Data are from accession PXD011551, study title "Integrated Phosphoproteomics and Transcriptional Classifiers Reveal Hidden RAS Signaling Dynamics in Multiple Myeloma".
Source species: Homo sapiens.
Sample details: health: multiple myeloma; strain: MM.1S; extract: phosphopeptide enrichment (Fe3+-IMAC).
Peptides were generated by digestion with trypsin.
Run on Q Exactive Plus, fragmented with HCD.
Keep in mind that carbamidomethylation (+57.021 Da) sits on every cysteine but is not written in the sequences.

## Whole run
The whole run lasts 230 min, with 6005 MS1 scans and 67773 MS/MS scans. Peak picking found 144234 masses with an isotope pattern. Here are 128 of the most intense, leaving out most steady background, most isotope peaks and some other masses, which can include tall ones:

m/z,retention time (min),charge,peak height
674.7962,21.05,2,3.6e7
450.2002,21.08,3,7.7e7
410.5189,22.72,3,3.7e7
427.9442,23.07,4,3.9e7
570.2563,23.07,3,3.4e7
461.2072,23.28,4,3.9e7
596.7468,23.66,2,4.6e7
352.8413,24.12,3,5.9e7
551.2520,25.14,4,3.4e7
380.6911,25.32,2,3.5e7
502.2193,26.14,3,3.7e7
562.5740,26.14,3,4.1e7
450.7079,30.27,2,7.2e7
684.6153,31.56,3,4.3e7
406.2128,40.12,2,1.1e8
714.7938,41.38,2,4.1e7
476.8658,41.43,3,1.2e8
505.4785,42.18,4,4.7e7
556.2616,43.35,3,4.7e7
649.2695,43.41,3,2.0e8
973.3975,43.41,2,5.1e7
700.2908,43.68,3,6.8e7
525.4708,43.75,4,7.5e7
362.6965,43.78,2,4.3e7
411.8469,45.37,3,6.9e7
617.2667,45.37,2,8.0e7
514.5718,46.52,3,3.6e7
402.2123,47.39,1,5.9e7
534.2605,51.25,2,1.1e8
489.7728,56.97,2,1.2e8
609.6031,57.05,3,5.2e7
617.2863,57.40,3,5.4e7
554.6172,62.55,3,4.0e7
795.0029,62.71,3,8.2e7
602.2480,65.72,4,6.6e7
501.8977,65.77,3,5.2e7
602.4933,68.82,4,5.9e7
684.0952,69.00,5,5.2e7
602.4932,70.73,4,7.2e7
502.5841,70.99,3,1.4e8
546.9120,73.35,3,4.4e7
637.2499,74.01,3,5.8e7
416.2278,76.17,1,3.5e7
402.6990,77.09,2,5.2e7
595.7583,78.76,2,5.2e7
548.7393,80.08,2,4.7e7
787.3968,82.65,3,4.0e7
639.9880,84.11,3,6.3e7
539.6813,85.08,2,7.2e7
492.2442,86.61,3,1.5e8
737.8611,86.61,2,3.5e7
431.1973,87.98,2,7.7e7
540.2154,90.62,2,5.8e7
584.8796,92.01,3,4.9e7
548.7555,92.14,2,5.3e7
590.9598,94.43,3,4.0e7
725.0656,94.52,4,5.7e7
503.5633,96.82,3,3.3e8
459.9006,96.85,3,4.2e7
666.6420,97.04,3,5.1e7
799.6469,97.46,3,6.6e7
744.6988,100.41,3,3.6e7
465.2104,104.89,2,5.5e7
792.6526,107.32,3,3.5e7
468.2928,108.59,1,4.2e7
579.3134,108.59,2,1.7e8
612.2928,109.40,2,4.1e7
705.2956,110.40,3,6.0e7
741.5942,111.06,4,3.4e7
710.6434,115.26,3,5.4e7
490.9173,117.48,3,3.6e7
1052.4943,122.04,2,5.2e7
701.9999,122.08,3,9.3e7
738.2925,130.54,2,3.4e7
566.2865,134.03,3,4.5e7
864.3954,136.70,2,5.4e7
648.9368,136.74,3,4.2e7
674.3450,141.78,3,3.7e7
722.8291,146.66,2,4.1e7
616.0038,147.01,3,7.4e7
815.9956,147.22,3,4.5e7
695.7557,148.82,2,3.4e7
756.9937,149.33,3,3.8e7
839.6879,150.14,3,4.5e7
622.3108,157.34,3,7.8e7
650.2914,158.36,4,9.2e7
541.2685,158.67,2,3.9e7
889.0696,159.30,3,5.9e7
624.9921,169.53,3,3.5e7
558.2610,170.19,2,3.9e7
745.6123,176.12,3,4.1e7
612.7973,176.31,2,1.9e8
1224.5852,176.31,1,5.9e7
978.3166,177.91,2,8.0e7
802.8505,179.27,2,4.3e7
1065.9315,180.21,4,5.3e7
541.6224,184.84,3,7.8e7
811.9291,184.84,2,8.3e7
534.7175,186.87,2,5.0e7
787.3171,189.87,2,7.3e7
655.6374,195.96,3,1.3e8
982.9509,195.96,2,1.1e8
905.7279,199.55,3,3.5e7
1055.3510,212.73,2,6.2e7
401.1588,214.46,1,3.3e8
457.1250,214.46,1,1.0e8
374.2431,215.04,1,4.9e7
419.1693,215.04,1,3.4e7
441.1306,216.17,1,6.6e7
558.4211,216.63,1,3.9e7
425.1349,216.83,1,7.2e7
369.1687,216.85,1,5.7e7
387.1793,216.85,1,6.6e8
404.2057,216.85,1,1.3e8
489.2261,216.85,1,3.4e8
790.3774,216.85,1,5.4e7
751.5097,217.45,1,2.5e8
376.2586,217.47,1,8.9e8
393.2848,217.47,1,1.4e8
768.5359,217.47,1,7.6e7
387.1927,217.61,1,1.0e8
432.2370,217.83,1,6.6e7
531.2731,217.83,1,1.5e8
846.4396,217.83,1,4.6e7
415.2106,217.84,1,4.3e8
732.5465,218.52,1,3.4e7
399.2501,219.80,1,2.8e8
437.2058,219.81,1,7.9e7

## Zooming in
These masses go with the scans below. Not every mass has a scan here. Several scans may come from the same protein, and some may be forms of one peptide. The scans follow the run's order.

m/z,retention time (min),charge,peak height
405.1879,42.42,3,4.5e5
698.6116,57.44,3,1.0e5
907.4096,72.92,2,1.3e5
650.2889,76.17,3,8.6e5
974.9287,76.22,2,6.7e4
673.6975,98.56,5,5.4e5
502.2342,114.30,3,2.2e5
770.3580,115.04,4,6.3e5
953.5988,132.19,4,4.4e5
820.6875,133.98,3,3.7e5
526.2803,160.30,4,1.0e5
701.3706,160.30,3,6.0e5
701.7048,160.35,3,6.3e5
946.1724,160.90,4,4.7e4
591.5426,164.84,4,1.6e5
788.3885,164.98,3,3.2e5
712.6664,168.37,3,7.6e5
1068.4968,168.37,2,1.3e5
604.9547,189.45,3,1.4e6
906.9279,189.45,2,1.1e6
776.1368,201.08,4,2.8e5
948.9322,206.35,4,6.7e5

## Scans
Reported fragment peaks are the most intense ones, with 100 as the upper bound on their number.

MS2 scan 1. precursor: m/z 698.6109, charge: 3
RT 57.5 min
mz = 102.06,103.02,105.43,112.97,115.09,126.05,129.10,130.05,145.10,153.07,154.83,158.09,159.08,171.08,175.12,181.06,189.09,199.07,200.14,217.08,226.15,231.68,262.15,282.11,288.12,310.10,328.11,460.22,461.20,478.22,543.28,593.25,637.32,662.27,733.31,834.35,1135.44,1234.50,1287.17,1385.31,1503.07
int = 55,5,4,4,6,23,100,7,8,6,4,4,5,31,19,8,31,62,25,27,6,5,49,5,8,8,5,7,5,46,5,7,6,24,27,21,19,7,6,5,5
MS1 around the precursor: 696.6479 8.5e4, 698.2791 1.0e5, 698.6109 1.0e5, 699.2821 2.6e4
Fragment matches: [(175.12, "y1 +R"), (262.15, "y2 +S"), (478.22, "y4 +SE"), (593.25, "y5 +D"), (217.08, "b2 +ES"), (158.09, "y1-NH3"), (460.22, "y4-H2O"), (461.20, "y4-NH3"), (662.27, "y6-H3PO4"), (733.31, "y7-H3PO4"), (834.35, "y8-H3PO4"), (1135.44, "y11-H3PO4"), (1234.50, "y12-H3PO4"), (199.07, "b2-H2O"), (328.11, "b3-H2O"), (102.06, "a1"), (189.09, "a2"), (200.14, "AK internal"), (288.12, "SEA internal")]
Possible sequences: {"ESESEAKVDGETAS[+79.9663]DSESR picked at isotope +1": 0.98}

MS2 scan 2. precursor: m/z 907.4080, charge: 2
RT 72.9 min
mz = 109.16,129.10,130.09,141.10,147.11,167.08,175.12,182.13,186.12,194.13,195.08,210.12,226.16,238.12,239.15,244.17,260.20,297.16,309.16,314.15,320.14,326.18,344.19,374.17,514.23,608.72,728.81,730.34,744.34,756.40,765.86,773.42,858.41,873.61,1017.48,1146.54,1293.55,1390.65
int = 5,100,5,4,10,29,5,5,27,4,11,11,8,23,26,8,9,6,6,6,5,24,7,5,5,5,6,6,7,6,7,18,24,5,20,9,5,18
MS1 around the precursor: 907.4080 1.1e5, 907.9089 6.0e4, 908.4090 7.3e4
Fragment matches: [(147.11, "y1 +K"), (260.20, "y2 +L"), (773.42, "y6"), (1017.48, "y8 +ED"), (1146.54, "y9 +E"), (1390.65, "y11 +PF"), (186.12, "b2 +GK"), (129.10, "y1-H2O"), (130.09, "y1-NH3"), (756.40, "y6-NH3"), (730.34, "y12-H3PO4++"), (765.86, "y13-H3PO4++"), (239.15, "b3-H2O"), (326.18, "b4-H3PO4"), (728.81, "b13-H3PO4++"), (858.41, "precursor-H3PO4++"), (374.17, "PFE internal")]
Possible sequences: {"GKAS[+79.9663]PFEEDQNRDLK": 0.99}

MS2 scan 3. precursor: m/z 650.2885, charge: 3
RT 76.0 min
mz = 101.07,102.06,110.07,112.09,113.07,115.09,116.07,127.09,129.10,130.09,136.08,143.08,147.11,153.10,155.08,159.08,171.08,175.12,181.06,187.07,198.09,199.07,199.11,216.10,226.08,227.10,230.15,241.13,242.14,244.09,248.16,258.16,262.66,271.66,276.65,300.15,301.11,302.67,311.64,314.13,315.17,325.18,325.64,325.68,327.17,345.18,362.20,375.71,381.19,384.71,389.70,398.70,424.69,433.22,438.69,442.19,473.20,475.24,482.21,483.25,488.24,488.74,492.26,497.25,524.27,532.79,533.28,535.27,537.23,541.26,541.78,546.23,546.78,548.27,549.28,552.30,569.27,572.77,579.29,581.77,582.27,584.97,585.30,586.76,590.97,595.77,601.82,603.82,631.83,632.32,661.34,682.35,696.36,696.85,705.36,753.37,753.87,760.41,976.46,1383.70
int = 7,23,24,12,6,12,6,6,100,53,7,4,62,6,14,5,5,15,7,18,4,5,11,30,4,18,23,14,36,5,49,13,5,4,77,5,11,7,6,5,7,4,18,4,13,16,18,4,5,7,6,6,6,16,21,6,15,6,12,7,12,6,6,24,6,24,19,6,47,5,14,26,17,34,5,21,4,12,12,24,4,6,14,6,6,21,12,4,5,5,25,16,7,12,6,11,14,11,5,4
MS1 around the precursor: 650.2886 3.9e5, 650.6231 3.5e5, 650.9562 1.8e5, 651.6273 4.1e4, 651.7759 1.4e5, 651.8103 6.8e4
Fragment matches: [(147.11, "y1 +K"), (248.16, "y2 +T"), (362.20, "y3 +N"), (548.27, "y5 +GE"), (661.34, "y6 +I"), (760.41, "y7 +V"), (258.16, "b2 +TR"), (129.10, "y1-H2O"), (130.09, "y1-NH3"), (230.15, "y2-H2O"), (116.07, "y2-NH3++"), (345.18, "y3-NH3"), (241.13, "b2-NH3"), (242.14, "b4-H3PO4++"), (325.64, "b5-H3PO4++"), (438.69, "b7-H3PO4++"), (482.21, "b8-H3PO4++"), (546.23, "b9-H3PO4++"), (595.77, "b10-H3PO4++"), (300.15, "IGE internal"), (301.11, "GEN internal"), (314.13, "PES internal"), (315.17, "SQV internal"), (442.19, "PESQ internal"), (541.26, "PESQV internal"), (101.07, "Imm-Q"), (102.06, "Imm-E"), (112.09, "Imm-R-NH3")]
Possible sequences: {"TRS[+79.9663]RS[+79.9663]PESQVIGENTK": 0.95}

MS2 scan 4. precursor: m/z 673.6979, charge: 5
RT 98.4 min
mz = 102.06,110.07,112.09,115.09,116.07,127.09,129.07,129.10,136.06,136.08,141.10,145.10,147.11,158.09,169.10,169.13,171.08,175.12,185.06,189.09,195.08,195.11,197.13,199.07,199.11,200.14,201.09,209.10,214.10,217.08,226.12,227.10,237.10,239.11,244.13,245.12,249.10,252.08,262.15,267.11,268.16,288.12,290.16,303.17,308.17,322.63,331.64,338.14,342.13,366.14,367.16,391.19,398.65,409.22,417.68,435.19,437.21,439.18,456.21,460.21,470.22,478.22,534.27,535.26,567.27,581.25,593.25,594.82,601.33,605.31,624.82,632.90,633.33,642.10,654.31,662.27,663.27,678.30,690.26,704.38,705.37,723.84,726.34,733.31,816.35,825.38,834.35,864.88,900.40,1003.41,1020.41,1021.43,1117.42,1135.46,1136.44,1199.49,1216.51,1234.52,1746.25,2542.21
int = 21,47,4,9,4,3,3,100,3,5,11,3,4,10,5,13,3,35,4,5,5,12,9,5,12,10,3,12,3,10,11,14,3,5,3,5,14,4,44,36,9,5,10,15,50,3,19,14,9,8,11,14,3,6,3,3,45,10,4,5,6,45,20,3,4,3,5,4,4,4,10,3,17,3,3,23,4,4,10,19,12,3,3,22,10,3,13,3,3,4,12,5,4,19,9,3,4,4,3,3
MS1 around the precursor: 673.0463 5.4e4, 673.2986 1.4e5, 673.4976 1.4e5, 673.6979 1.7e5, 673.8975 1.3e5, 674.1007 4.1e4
Fragment matches: [(175.12, "y1 +R"), (262.15, "y2 +S"), (391.19, "y3 +E"), (478.22, "y4 +S"), (593.25, "y5 +D"), (308.17, "b3 +VAH"), (437.21, "b4 +E"), (534.27, "b5 +P"), (633.33, "b6 +V"), (158.09, "y1-NH3"), (245.12, "y2-NH3"), (460.21, "y4-H2O"), (288.12, "y5-H2O++"), (662.27, "y6-H3PO4"), (331.64, "y6-H3PO4++"), (733.31, "y7-H3PO4"), (367.16, "y7-H3PO4++"), (834.35, "y8-H3PO4"), (417.68, "y8-H3PO4++"), (1135.46, "y11-H3PO4"), (1234.52, "y12-H3PO4"), (290.16, "b3-H2O"), (409.22, "a4"), (141.10, "AP-CO internal"), (169.10, "AP internal"), (169.13, "PV-CO internal"), (189.09, "ES-CO internal"), (195.11, "PP internal"), (197.13, "PV internal"), (199.07, "ES-H2O internal"), (199.11, "EP-CO internal"), (200.14, "AK internal"), (201.09, "EA internal"), (209.10, "AH internal"), (217.08, "ES internal"), (227.10, "EP internal"), (239.11, "HE-CO internal"), (244.13, "DK internal"), (249.10, "HE-H2O internal"), (267.11, "HE internal"), (268.16, "PVA internal"), (338.14, "AHE internal"), (342.13, "PED internal"), (439.18, "PPED internal"), (470.22, "PEDK internal"), (567.27, "PPEDK internal"), (102.06, "Imm-E"), (110.07, "Imm-H"), (112.09, "Imm-R-NH3")]
Possible sequences: {"VAHEPVAPPEDKESESEAKVDGETAS[+79.9663]DSESR picked at isotope +2": 0.99}

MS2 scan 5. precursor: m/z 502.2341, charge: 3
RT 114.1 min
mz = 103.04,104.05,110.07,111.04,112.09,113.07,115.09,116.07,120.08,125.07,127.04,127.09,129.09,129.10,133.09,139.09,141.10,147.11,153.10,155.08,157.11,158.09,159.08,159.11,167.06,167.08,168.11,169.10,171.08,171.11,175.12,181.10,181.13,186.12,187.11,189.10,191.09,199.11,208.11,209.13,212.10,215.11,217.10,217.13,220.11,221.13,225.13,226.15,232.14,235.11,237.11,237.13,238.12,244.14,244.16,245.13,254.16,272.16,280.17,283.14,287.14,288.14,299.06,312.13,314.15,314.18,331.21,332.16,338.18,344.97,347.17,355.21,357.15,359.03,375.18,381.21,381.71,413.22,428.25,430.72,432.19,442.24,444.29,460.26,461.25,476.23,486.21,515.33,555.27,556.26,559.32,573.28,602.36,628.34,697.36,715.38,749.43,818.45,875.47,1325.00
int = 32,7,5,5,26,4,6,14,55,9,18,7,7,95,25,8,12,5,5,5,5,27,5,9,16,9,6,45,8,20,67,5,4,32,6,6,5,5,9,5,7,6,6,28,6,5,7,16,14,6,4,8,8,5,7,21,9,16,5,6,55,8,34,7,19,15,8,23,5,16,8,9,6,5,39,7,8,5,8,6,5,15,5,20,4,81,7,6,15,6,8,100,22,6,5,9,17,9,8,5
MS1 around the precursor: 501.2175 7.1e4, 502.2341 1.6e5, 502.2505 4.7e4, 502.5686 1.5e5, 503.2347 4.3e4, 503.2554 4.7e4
Fragment matches: [(175.12, "y1 +R"), (226.15, "b2 +KP"), (460.26, "b4 +FS"), (559.32, "b5 +V"), (280.17, "b5++"), (157.11, "y1-H2O"), (158.09, "y1-NH3"), (244.14, "y2-H3PO4"), (375.18, "y3-H3PO4"), (476.23, "y4-H3PO4"), (573.28, "y5-H3PO4"), (287.14, "y5-H3PO4++"), (209.13, "b2-NH3"), (355.21, "b3-H2O"), (442.24, "b4-H2O"), (628.34, "b6-H2O"), (715.38, "b7-H2O"), (314.15, "PFS-H2O internal"), (332.16, "PFS internal"), (104.05, "Imm-M"), (112.09, "Imm-R-NH3"), (120.08, "Imm-F")]
Possible sequences: {"KPFSVSSTPTMS[+79.9663]R": 0.95, "KPFSVSSTPT[+79.9663]MSR": 0.05}

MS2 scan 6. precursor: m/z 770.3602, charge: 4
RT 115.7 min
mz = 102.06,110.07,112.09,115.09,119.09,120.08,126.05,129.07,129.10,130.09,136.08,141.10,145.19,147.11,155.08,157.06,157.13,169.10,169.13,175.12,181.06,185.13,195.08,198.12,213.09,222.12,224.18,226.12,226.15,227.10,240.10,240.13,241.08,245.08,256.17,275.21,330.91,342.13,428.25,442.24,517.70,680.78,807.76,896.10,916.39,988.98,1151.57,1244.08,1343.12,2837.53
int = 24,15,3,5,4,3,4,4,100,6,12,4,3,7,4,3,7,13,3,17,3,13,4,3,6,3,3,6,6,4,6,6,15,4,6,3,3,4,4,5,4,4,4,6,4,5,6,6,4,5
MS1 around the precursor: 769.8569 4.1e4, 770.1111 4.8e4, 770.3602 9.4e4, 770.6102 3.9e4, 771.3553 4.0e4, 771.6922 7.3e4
Fragment matches: -
Possible sequences: no confident match

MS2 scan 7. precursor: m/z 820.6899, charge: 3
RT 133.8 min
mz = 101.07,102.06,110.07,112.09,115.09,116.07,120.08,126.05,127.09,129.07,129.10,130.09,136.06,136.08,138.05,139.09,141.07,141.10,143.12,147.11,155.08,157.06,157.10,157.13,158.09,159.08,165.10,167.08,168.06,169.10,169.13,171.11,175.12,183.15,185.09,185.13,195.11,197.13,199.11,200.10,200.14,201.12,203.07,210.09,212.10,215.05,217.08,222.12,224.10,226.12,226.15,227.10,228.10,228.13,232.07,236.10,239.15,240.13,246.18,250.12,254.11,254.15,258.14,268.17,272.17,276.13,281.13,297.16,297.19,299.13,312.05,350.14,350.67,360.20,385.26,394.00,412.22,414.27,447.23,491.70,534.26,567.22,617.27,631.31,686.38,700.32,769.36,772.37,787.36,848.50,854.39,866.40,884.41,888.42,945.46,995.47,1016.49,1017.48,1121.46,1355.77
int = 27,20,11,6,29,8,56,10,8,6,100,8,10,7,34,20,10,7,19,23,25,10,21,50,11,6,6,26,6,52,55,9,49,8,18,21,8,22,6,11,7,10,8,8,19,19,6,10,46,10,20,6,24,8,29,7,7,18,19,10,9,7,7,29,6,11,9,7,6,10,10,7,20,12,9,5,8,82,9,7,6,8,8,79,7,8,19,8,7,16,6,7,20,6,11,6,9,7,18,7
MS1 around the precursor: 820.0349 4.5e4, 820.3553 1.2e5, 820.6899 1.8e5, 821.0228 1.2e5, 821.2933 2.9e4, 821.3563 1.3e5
Fragment matches: -
Possible sequences: not identified

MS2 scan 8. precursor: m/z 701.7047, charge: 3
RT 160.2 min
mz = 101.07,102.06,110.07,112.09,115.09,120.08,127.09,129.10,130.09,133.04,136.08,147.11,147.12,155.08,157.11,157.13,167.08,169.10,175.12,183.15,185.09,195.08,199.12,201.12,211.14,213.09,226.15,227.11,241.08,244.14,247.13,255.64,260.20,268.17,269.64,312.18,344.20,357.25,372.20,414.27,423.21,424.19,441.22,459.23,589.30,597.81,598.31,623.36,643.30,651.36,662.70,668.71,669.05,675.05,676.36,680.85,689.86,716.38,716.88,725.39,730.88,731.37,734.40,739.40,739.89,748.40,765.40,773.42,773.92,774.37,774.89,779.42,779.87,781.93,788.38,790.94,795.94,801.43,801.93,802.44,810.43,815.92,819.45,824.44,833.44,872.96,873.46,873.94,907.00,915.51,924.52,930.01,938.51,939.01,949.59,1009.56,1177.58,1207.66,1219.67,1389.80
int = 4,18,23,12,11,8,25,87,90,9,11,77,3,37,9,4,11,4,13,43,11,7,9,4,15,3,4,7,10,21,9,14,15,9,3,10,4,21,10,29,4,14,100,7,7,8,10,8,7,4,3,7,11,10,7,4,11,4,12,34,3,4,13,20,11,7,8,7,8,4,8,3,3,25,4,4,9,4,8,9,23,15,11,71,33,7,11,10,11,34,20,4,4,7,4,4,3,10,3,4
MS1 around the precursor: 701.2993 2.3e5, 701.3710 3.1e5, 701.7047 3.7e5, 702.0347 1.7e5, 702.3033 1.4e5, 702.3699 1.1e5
Fragment matches: [(147.11, "y1 +K"), (260.20, "y2 +L"), (357.25, "y3 +P"), (414.27, "y4 +G"), (244.14, "b2 +RS"), (372.20, "b3 +Q"), (788.38, "b13++"), (129.10, "y1-H2O"), (130.09, "y1-NH3"), (949.59, "y9-NH3"), (924.52, "y17-H3PO4++"), (227.11, "b2-NH3"), (441.22, "b4-H3PO4"), (269.64, "b5-H3PO4++"), (651.36, "b6-H3PO4"), (765.40, "b7-H3PO4"), (597.81, "b10-H3PO4++"), (689.86, "b12-H3PO4++"), (739.40, "b13-H3PO4++"), (779.87, "b13-NH3++"), (795.94, "b14-H3PO4++"), (824.44, "b15-H3PO4++"), (872.96, "b16-H3PO4++"), (344.20, "a3"), (668.71, "precursor-H3PO4+++"), (268.17, "LGP internal"), (101.07, "Imm-Q"), (112.09, "Imm-R-NH3"), (133.04, "Imm-C(cam)"), (598.31, "b10-H3PO4++ iso1"), (669.05, "precursor-H3PO4+++ iso1")]
Possible sequences: {"RSQS[+79.9663]PINCIRPSVLGPLK picked at isotope +1": 0.99}

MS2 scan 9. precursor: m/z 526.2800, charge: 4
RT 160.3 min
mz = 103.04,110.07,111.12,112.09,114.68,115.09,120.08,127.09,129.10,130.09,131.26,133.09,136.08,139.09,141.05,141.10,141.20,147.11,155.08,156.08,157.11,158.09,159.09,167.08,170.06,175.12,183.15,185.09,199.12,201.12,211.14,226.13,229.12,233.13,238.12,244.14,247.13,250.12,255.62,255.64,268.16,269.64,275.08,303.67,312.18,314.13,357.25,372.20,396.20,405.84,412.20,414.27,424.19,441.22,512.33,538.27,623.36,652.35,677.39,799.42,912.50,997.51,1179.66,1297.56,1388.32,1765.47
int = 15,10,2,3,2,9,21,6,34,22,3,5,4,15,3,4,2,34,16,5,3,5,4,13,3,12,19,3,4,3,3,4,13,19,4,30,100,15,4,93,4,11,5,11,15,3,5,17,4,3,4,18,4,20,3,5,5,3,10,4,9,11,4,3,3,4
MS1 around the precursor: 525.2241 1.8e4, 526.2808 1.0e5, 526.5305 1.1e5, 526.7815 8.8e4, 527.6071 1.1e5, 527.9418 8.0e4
Fragment matches: [(147.11, "y1 +K"), (357.25, "y3 +PL"), (414.27, "y4 +G"), (677.39, "y12++"), (244.14, "b2 +RS"), (372.20, "b3 +Q"), (129.10, "y1-H2O"), (130.09, "y1-NH3"), (226.13, "b2-H2O"), (441.22, "b4-H3PO4"), (538.27, "b5-H3PO4"), (269.64, "b5-H3PO4++"), (268.16, "LGP internal"), (112.09, "Imm-R-NH3")]
Possible sequences: {"RSQS[+79.9663]PINCIRPSVLGPLK": 0.90}

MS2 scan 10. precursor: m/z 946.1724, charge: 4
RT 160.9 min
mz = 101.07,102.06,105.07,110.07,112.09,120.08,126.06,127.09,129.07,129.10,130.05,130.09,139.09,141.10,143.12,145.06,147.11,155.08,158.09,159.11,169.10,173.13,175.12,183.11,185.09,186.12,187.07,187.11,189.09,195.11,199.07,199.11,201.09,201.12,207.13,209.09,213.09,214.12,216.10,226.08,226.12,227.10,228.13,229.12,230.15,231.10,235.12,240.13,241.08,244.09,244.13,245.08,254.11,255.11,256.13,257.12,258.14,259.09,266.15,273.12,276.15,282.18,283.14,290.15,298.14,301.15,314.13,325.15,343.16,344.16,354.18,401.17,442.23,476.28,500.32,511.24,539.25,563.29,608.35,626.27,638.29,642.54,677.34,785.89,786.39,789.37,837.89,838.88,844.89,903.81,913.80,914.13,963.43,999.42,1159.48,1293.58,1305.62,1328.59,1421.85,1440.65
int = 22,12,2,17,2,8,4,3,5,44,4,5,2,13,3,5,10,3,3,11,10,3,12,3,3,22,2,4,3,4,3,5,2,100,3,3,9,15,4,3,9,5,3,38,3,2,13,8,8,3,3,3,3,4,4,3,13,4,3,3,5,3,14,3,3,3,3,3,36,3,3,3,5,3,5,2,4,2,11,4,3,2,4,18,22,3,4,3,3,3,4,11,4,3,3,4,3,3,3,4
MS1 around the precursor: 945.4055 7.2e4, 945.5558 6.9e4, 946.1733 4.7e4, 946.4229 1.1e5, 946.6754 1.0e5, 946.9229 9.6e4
Fragment matches: [(147.11, "y1 +K"), (276.15, "y2 +E"), (476.28, "y4 +SI"), (677.34, "y6 +NS"), (1293.58, "y12"), (1440.65, "y13 +F"), (789.37, "y14++ +H"), (837.89, "y15++ +P"), (229.12, "b2 +DI"), (343.16, "b3 +N"), (442.23, "b4 +V"), (129.10, "y1-H2O"), (130.09, "y1-NH3"), (258.14, "y2-H2O"), (638.29, "y12-H2O++"), (1328.59, "y24-H3PO4++"), (325.15, "b3-H2O"), (511.24, "b5-H2O"), (201.12, "a2"), (226.12, "SVG-H2O internal"), (244.13, "SVG internal"), (255.11, "GSQ-H2O internal"), (273.12, "GSQ internal"), (283.14, "NVS-H2O internal"), (301.15, "NVS internal"), (314.13, "PDT internal"), (354.18, "QQP internal"), (101.07, "Imm-Q"), (102.06, "Imm-E"), (110.07, "Imm-H"), (120.08, "Imm-F")]
Possible sequences: {"DINVSVGSQQPDTKDS[+79.9663]PVCPHFTTNGNENSSIEK": 0.65, "DINVSVGS[+79.9663]QQPDTKDSPVCPHFTTNGNENSSIEK": 0.10, "DINVS[+79.9663]VGSQQPDTKDSPVCPHFTTNGNENSSIEK": 0.10, "DINVSVGSQQPDT[+79.9663]KDSPVCPHFTTNGNENSSIEK": 0.05}

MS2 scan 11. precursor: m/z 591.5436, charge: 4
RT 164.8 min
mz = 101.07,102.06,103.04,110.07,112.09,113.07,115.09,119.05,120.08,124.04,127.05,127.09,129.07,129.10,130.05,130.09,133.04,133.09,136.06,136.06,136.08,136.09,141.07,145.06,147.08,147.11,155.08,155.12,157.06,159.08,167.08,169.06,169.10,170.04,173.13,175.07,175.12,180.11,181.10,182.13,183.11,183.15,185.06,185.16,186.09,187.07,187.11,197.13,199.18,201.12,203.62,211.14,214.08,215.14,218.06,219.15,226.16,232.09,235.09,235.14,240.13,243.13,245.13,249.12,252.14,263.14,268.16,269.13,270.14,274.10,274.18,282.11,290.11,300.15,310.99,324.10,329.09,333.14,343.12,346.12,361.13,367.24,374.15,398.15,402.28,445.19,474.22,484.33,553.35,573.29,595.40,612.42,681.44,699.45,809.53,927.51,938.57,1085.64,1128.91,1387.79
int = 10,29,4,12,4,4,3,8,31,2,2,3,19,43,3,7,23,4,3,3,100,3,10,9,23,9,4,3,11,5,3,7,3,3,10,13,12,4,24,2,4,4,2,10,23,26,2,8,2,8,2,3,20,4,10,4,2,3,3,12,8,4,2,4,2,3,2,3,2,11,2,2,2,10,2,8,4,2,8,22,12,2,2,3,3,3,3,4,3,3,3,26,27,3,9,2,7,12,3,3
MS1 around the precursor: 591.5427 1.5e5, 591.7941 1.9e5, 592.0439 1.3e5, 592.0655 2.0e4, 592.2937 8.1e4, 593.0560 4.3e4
Fragment matches: [(147.11, "y1 +K"), (402.28, "y3 +RV"), (612.42, "y5 +PL"), (175.07, "b2 +SS"), (232.09, "b3 +G"), (361.13, "b4 +E"), (474.22, "b5 +I"), (129.10, "y1-H2O"), (130.09, "y1-NH3"), (681.44, "y6-H3PO4"), (809.53, "y7-H3PO4"), (938.57, "y8-H3PO4"), (1085.64, "y9-H3PO4"), (157.06, "b2-H2O"), (214.08, "b3-H2O"), (343.12, "b4-H2O"), (147.08, "a2"), (333.14, "a4"), (274.10, "SGE internal"), (300.15, "GEI internal"), (346.12, "CGQ internal"), (367.24, "PLR internal"), (445.19, "CGQV internal"), (101.07, "Imm-Q"), (102.06, "Imm-E"), (112.09, "Imm-R-NH3"), (120.08, "Imm-F"), (133.04, "Imm-C(cam)"), (136.08, "Imm-Y")]
Possible sequences: {"SSGEIVYCGQVFEKS[+79.9663]PLRVK": 0.95}

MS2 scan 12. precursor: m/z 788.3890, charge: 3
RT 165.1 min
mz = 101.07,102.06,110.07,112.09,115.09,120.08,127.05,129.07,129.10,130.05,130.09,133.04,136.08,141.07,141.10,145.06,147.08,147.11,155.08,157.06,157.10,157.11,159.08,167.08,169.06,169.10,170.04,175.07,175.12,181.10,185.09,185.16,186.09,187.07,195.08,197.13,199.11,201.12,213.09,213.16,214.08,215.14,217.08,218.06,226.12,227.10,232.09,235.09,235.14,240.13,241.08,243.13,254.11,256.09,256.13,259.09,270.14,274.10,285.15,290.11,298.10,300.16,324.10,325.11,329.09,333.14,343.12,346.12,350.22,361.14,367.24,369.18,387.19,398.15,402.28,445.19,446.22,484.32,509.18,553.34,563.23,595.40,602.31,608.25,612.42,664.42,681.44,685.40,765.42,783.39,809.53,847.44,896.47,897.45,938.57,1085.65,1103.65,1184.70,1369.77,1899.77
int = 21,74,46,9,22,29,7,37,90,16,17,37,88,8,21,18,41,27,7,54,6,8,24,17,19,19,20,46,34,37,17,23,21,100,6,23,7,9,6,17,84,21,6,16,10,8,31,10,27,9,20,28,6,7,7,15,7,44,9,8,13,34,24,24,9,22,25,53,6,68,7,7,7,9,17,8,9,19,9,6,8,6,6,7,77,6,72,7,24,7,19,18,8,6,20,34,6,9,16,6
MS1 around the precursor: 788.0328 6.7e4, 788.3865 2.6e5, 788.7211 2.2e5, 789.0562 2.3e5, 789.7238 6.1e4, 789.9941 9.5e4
The same neutral mass as scan 11, at another charge and at about the same time. The peaks in common include that scan's b2, b3, b4, y1, y3 and y5.
Fragment matches: [(147.11, "y1 +K"), (402.28, "y3 +RV"), (612.42, "y5 +PL"), (175.07, "b2 +SS"), (232.09, "b3 +G"), (361.14, "b4 +E"), (129.10, "y1-H2O"), (130.09, "y1-NH3"), (681.44, "y6-H3PO4"), (809.53, "y7-H3PO4"), (938.57, "y8-H3PO4"), (1085.65, "y9-H3PO4"), (1184.70, "y10-H3PO4"), (685.40, "y12-H3PO4++"), (765.42, "y13-H3PO4++"), (896.47, "y15-H3PO4++"), (157.06, "b2-H2O"), (214.08, "b3-H2O"), (343.12, "b4-H2O"), (147.08, "a2"), (333.14, "a4"), (256.09, "SGE-H2O internal"), (274.10, "SGE internal"), (285.15, "GQV internal"), (300.16, "GEI internal"), (346.12, "CGQ internal"), (367.24, "PLR internal"), (387.19, "SGEI internal"), (445.19, "CGQV internal"), (509.18, "YCGQ internal"), (101.07, "Imm-Q"), (102.06, "Imm-E"), (112.09, "Imm-R-NH3"), (120.08, "Imm-F"), (133.04, "Imm-C(cam)"), (136.08, "Imm-Y")]
Possible sequences: {"SSGEIVYCGQVFEKS[+79.9663]PLRVK": 0.99}

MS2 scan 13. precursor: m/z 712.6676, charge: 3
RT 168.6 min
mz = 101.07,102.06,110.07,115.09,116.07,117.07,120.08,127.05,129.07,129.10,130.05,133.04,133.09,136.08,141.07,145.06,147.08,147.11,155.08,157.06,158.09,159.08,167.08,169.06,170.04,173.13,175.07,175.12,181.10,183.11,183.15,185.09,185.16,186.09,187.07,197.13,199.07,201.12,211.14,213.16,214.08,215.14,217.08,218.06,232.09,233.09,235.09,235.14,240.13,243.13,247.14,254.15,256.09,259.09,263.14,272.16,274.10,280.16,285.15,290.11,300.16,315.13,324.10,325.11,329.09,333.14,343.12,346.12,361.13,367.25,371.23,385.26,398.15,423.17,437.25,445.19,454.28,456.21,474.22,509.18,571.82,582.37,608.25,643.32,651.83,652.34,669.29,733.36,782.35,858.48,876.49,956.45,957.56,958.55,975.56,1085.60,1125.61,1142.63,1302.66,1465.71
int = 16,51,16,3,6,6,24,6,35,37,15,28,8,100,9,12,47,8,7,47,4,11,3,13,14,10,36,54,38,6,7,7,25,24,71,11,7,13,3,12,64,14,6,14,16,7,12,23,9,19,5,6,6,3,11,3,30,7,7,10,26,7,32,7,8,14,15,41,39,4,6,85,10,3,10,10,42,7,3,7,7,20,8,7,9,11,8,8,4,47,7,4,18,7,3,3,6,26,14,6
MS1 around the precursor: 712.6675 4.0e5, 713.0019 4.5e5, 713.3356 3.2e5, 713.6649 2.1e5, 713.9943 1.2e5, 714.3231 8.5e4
Relative to scan 12, this peptide measures about 227.16 Da lighter. Recurring here: scan 12's b2, b3 and b4. Moved by the same mass: scan 12's y3 to 175.12 (y1 here), y5 to 385.26 (y3 here).
Fragment matches: [(175.12, "y1 +R"), (385.26, "y3 +PL"), (956.45, "y7"), (782.35, "y12++"), (175.07, "b2 +SS"), (232.09, "b3 +G"), (361.13, "b4 +E"), (474.22, "b5 +I"), (158.09, "y1-NH3"), (367.25, "y3-H2O"), (454.28, "y4-H3PO4"), (582.37, "y5-H3PO4"), (858.48, "y7-H3PO4"), (957.56, "y8-H3PO4"), (1085.60, "y9-H3PO4"), (1142.63, "y10-H3PO4"), (571.82, "y10-H3PO4++"), (1302.66, "y11-H3PO4"), (651.83, "y11-H3PO4++"), (733.36, "y12-H3PO4++"), (157.06, "b2-H2O"), (214.08, "b3-H2O"), (343.12, "b4-H2O"), (456.21, "b5-H2O"), (147.08, "a2"), (333.14, "a4"), (117.07, "SG-CO internal"), (127.05, "SG-H2O internal"), (145.06, "SG internal"), (159.08, "GE-CO internal"), (169.06, "GE-H2O internal"), (183.15, "PL-CO internal"), (185.16, "IV-CO internal"), (186.09, "GQ internal"), (187.07, "GE internal"), (211.14, "PL internal"), (213.16, "IV internal"), (215.14, "EI-CO internal"), (218.06, "CG internal"), (235.14, "VY-CO internal"), (243.13, "EI internal"), (247.14, "VF internal"), (256.09, "SGE-H2O internal"), (263.14, "VY internal"), (274.10, "SGE internal"), (285.15, "GQV internal"), (300.16, "GEI internal"), (324.10, "YC internal"), (346.12, "CGQ internal"), (423.17, "VYC internal"), (445.19, "CGQV internal"), (509.18, "YCGQ internal"), (101.07, "Imm-Q"), (102.06, "Imm-E"), (120.08, "Imm-F"), (133.04, "Imm-C(cam)"), (136.08, "Imm-Y"), (652.34, "y11-H3PO4++ iso1")]
Possible sequences: {"SSGEIVYCGQVFEKS[+79.9663]PLR": 0.99}

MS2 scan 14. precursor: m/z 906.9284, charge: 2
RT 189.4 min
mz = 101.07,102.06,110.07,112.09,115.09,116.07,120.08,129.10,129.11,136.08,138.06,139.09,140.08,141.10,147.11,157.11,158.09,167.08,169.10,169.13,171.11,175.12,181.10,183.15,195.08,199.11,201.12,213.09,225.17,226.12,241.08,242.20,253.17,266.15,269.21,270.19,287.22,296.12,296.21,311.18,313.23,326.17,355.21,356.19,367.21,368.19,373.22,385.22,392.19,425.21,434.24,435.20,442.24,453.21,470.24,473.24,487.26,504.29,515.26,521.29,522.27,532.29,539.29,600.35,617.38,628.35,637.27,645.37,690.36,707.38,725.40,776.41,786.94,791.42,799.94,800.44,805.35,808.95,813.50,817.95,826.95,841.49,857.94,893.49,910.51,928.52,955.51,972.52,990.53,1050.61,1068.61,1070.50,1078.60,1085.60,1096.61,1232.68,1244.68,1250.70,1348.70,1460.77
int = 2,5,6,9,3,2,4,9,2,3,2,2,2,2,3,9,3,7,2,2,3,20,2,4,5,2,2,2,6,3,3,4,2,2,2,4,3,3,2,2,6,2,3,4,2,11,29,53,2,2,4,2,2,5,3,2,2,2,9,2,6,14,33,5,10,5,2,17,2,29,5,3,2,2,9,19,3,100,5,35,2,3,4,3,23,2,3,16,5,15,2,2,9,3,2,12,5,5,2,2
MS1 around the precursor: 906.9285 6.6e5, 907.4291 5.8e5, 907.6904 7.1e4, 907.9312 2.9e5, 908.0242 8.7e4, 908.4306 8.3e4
Fragment matches: [(175.12, "y1 +R"), (373.22, "y3 +PT"), (637.27, "y5 +PS[+79.9663]"), (270.19, "b2 +RI"), (385.22, "b3 +D"), (532.29, "b4 +F"), (645.37, "b5 +I"), (841.49, "b7 +PV"), (157.11, "y1-H2O"), (158.09, "y1-NH3"), (355.21, "y3-H2O"), (356.19, "y3-NH3"), (442.24, "y4-H3PO4"), (539.29, "y5-H3PO4"), (707.38, "y7-H3PO4"), (1070.50, "y10-H3PO4"), (253.17, "b2-NH3"), (367.21, "b3-H2O"), (368.19, "b3-NH3"), (515.26, "b4-NH3"), (628.35, "b5-NH3"), (725.40, "b6-NH3"), (910.51, "b8-H3PO4"), (504.29, "b9-H3PO4++"), (1078.60, "b10-H3PO4"), (129.11, "a1"), (242.20, "a2"), (617.38, "a5"), (813.50, "a7"), (857.94, "precursor-H3PO4++"), (141.10, "PA-CO internal"), (169.10, "PA internal"), (171.11, "PT-CO internal"), (181.10, "PT-H2O internal"), (199.11, "PT internal"), (266.15, "PAP internal"), (473.24, "DFIP internal"), (112.09, "Imm-R-NH3"), (120.08, "Imm-F")]
Possible sequences: {"RIDFIPVS[+79.9663]PAPS[+79.9663]PTR": 0.99}

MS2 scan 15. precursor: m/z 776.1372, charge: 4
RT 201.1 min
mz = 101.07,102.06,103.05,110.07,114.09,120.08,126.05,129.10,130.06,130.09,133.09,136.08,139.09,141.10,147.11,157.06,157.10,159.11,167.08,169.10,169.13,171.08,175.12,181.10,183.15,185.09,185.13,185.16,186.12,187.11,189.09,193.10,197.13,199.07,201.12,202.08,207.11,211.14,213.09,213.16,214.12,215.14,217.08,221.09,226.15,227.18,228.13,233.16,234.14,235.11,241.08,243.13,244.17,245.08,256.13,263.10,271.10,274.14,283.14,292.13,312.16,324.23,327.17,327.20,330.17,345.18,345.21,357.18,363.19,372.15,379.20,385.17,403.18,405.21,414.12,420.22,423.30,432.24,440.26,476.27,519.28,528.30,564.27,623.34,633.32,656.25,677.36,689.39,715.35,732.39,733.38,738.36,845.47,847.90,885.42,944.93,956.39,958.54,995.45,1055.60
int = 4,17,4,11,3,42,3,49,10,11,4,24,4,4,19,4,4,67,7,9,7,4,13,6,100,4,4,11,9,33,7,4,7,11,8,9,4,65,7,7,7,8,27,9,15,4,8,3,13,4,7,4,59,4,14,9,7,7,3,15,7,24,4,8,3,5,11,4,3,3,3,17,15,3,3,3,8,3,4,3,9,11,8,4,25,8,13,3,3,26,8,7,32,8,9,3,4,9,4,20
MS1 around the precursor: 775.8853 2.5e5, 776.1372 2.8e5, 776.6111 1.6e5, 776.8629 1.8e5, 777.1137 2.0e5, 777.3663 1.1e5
Fragment matches: [(147.11, "y1 +K"), (244.17, "y2 +P"), (345.21, "y3 +T"), (432.24, "y4 +S"), (519.28, "y5 +S"), (633.32, "y6 +N"), (732.39, "y7 +V"), (845.47, "y8 +I"), (1055.60, "y10 +PI"), (528.30, "y10++"), (187.11, "b2 +SV"), (274.14, "b3 +S"), (403.18, "b4 +E"), (129.10, "y1-H2O"), (130.09, "y1-NH3"), (226.15, "y2-H2O"), (327.20, "y3-H2O"), (169.10, "b2-H2O"), (256.13, "b3-H2O"), (385.17, "b4-H2O"), (159.11, "a2"), (324.23, "PII internal"), (357.18, "EIN internal"), (423.30, "LVPI internal"), (102.06, "Imm-E"), (136.08, "Imm-Y")]
Possible sequences: {"SVSEINSDDELSGKGY[+79.9663]ALVPIIVNSSTPK picked at isotope +2": 0.30, "SVSEINS[+79.9663]DDELSGKGYALVPIIVNSSTPK picked at isotope +2": 0.30, "SVSEINSDDELS[+79.9663]GKGYALVPIIVNSSTPK picked at isotope +2": 0.25}

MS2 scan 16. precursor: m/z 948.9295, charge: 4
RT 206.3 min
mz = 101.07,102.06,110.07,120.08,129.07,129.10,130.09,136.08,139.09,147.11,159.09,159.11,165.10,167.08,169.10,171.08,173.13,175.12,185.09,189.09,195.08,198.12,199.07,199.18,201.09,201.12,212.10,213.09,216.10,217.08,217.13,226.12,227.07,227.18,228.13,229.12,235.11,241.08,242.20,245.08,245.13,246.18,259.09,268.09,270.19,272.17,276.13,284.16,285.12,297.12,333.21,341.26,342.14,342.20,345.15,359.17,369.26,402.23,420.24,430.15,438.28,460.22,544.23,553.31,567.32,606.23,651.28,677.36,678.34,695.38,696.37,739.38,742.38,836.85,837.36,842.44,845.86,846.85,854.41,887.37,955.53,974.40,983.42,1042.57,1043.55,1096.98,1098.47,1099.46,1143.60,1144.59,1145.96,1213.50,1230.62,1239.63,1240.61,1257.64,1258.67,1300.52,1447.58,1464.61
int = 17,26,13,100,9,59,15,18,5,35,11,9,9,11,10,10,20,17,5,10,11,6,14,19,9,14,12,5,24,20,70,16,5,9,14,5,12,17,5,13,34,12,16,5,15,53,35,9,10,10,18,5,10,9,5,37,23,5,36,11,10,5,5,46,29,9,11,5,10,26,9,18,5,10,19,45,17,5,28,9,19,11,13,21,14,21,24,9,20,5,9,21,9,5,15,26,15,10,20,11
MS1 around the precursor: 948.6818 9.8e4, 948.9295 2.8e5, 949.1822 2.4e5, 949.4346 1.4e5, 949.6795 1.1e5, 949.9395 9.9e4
Fragment matches: [(147.11, "y1 +K"), (246.18, "y2 +V"), (333.21, "y3 +S"), (420.24, "y4 +S"), (567.32, "y5 +F"), (284.16, "y5++"), (695.38, "y6 +Q"), (842.44, "y7 +F"), (955.53, "y8 +L"), (1042.57, "y9 +S"), (1143.60, "y10 +T"), (1257.64, "y11 +N"), (270.19, "b2 +RI"), (369.26, "b3 +V"), (651.28, "b5 +S[+79.9663]D"), (837.36, "b7 +GE"), (1145.96, "b20++"), (129.10, "y1-H2O"), (130.09, "y1-NH3"), (402.23, "y4-H2O"), (677.36, "y6-H2O"), (678.34, "y6-NH3"), (1239.63, "y11-H2O"), (1240.61, "y11-NH3"), (742.38, "y13-H2O++"), (438.28, "b4-H3PO4"), (553.31, "b5-H3PO4"), (739.38, "b7-H3PO4"), (854.41, "b8-H3PO4"), (1098.47, "b10-H3PO4"), (1213.50, "b11-H3PO4"), (1300.52, "b12-H3PO4"), (1447.58, "b13-H3PO4"), (845.86, "b15-H3PO4++"), (983.42, "b18-H3PO4++"), (1096.98, "b20-H3PO4++"), (242.20, "a2"), (341.26, "a3"), (171.08, "TS-H2O internal"), (173.13, "SI-CO internal"), (189.09, "TS internal"), (199.07, "DT-H2O internal"), (201.12, "SI internal"), (212.10, "NP internal"), (216.10, "NT internal"), (217.08, "DT internal"), (217.13, "PF-CO internal"), (227.07, "ED-H2O internal"), (228.13, "IN internal"), (235.11, "SF internal"), (245.08, "ED internal"), (245.13, "PF internal"), (276.13, "FQ internal"), (359.17, "NPF internal"), (460.22, "PFNT internal"), (101.07, "Imm-Q"), (102.06, "Imm-E"), (120.08, "Imm-F")]
Possible sequences: {"RIVS[+79.9663]DGEDEDDSFKDTSSINPFNTSLFQFSSVK picked at isotope +1": 0.98}

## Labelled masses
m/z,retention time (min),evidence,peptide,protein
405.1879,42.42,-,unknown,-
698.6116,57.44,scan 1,ESESEAKVDGETAS[+79.9663]DSESR picked at isotope +1,CDS2
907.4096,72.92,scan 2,GKAS[+79.9663]PFEEDQNRDLK,PUM2
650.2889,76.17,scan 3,TRS[+79.9663]RS[+79.9663]PESQVIGENTK,ZRANB2
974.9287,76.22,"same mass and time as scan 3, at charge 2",TRS[+79.9663]RS[+79.9663]PESQVIGENTK,ZRANB2
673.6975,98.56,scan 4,VAHEPVAPPEDKESESEAKVDGETAS[+79.9663]DSESR picked at isotope +2,CDS2
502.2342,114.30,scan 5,KPFSVSSTPTMS[+79.9663]R (site uncertain),TMF1
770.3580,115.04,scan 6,unknown,-
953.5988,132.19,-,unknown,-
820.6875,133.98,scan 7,unknown,-
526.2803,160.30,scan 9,RSQS[+79.9663]PINCIRPSVLGPLK,PABIR1
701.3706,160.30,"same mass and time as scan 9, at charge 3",RSQS[+79.9663]PINCIRPSVLGPLK,PABIR1
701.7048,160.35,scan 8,RSQS[+79.9663]PINCIRPSVLGPLK picked at isotope +1,PABIR1
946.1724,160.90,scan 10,DINVSVGSQQPDTKDS[+79.9663]PVCPHFTTNGNENSSIEK (site uncertain),LRBA
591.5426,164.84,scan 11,SSGEIVYCGQVFEKS[+79.9663]PLRVK,RPL18A
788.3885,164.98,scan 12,SSGEIVYCGQVFEKS[+79.9663]PLRVK,RPL18A
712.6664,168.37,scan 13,SSGEIVYCGQVFEKS[+79.9663]PLR,RPL18A
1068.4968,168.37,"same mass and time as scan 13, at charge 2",SSGEIVYCGQVFEKS[+79.9663]PLR,RPL18A
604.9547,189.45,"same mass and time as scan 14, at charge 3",RIDFIPVS[+79.9663]PAPS[+79.9663]PTR,PABIR1
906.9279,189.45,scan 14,RIDFIPVS[+79.9663]PAPS[+79.9663]PTR,PABIR1
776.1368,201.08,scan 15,SVSEINSDDELSGKGY[+79.9663]ALVPIIVNSSTPK picked at isotope +2 (site uncertain),TMF1
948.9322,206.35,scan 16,RIVS[+79.9663]DGEDEDDSFKDTSSINPFNTSLFQFSSVK picked at isotope +1,ERCC6L

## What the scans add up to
- Scans 1 and 4: 2 peptides of Phosphatidate cytidylyltransferase 2 (CDS2, O95674). These scans cover residues 8-38 of its 445 residues.
- Scans 5 and 15: 2 peptides of TATA element modulatory factor (TMF1, P82094). These scans cover residues 338-366 and 922-934 of its 1093 residues.
- Scans 8, 9 and 14: 2 peptides of PPP2R1A-PPP2R2A-interacting phosphatase regulator 1 (PABIR1, Q96E09). These scans cover residues 136-150 and 186-203 of its 287 residues.
- Scans 11, 12 and 13: 2 peptides of Large ribosomal subunit protein eL20 (RPL18A, Q02543). These scans cover residues 57-76 of its 176 residues.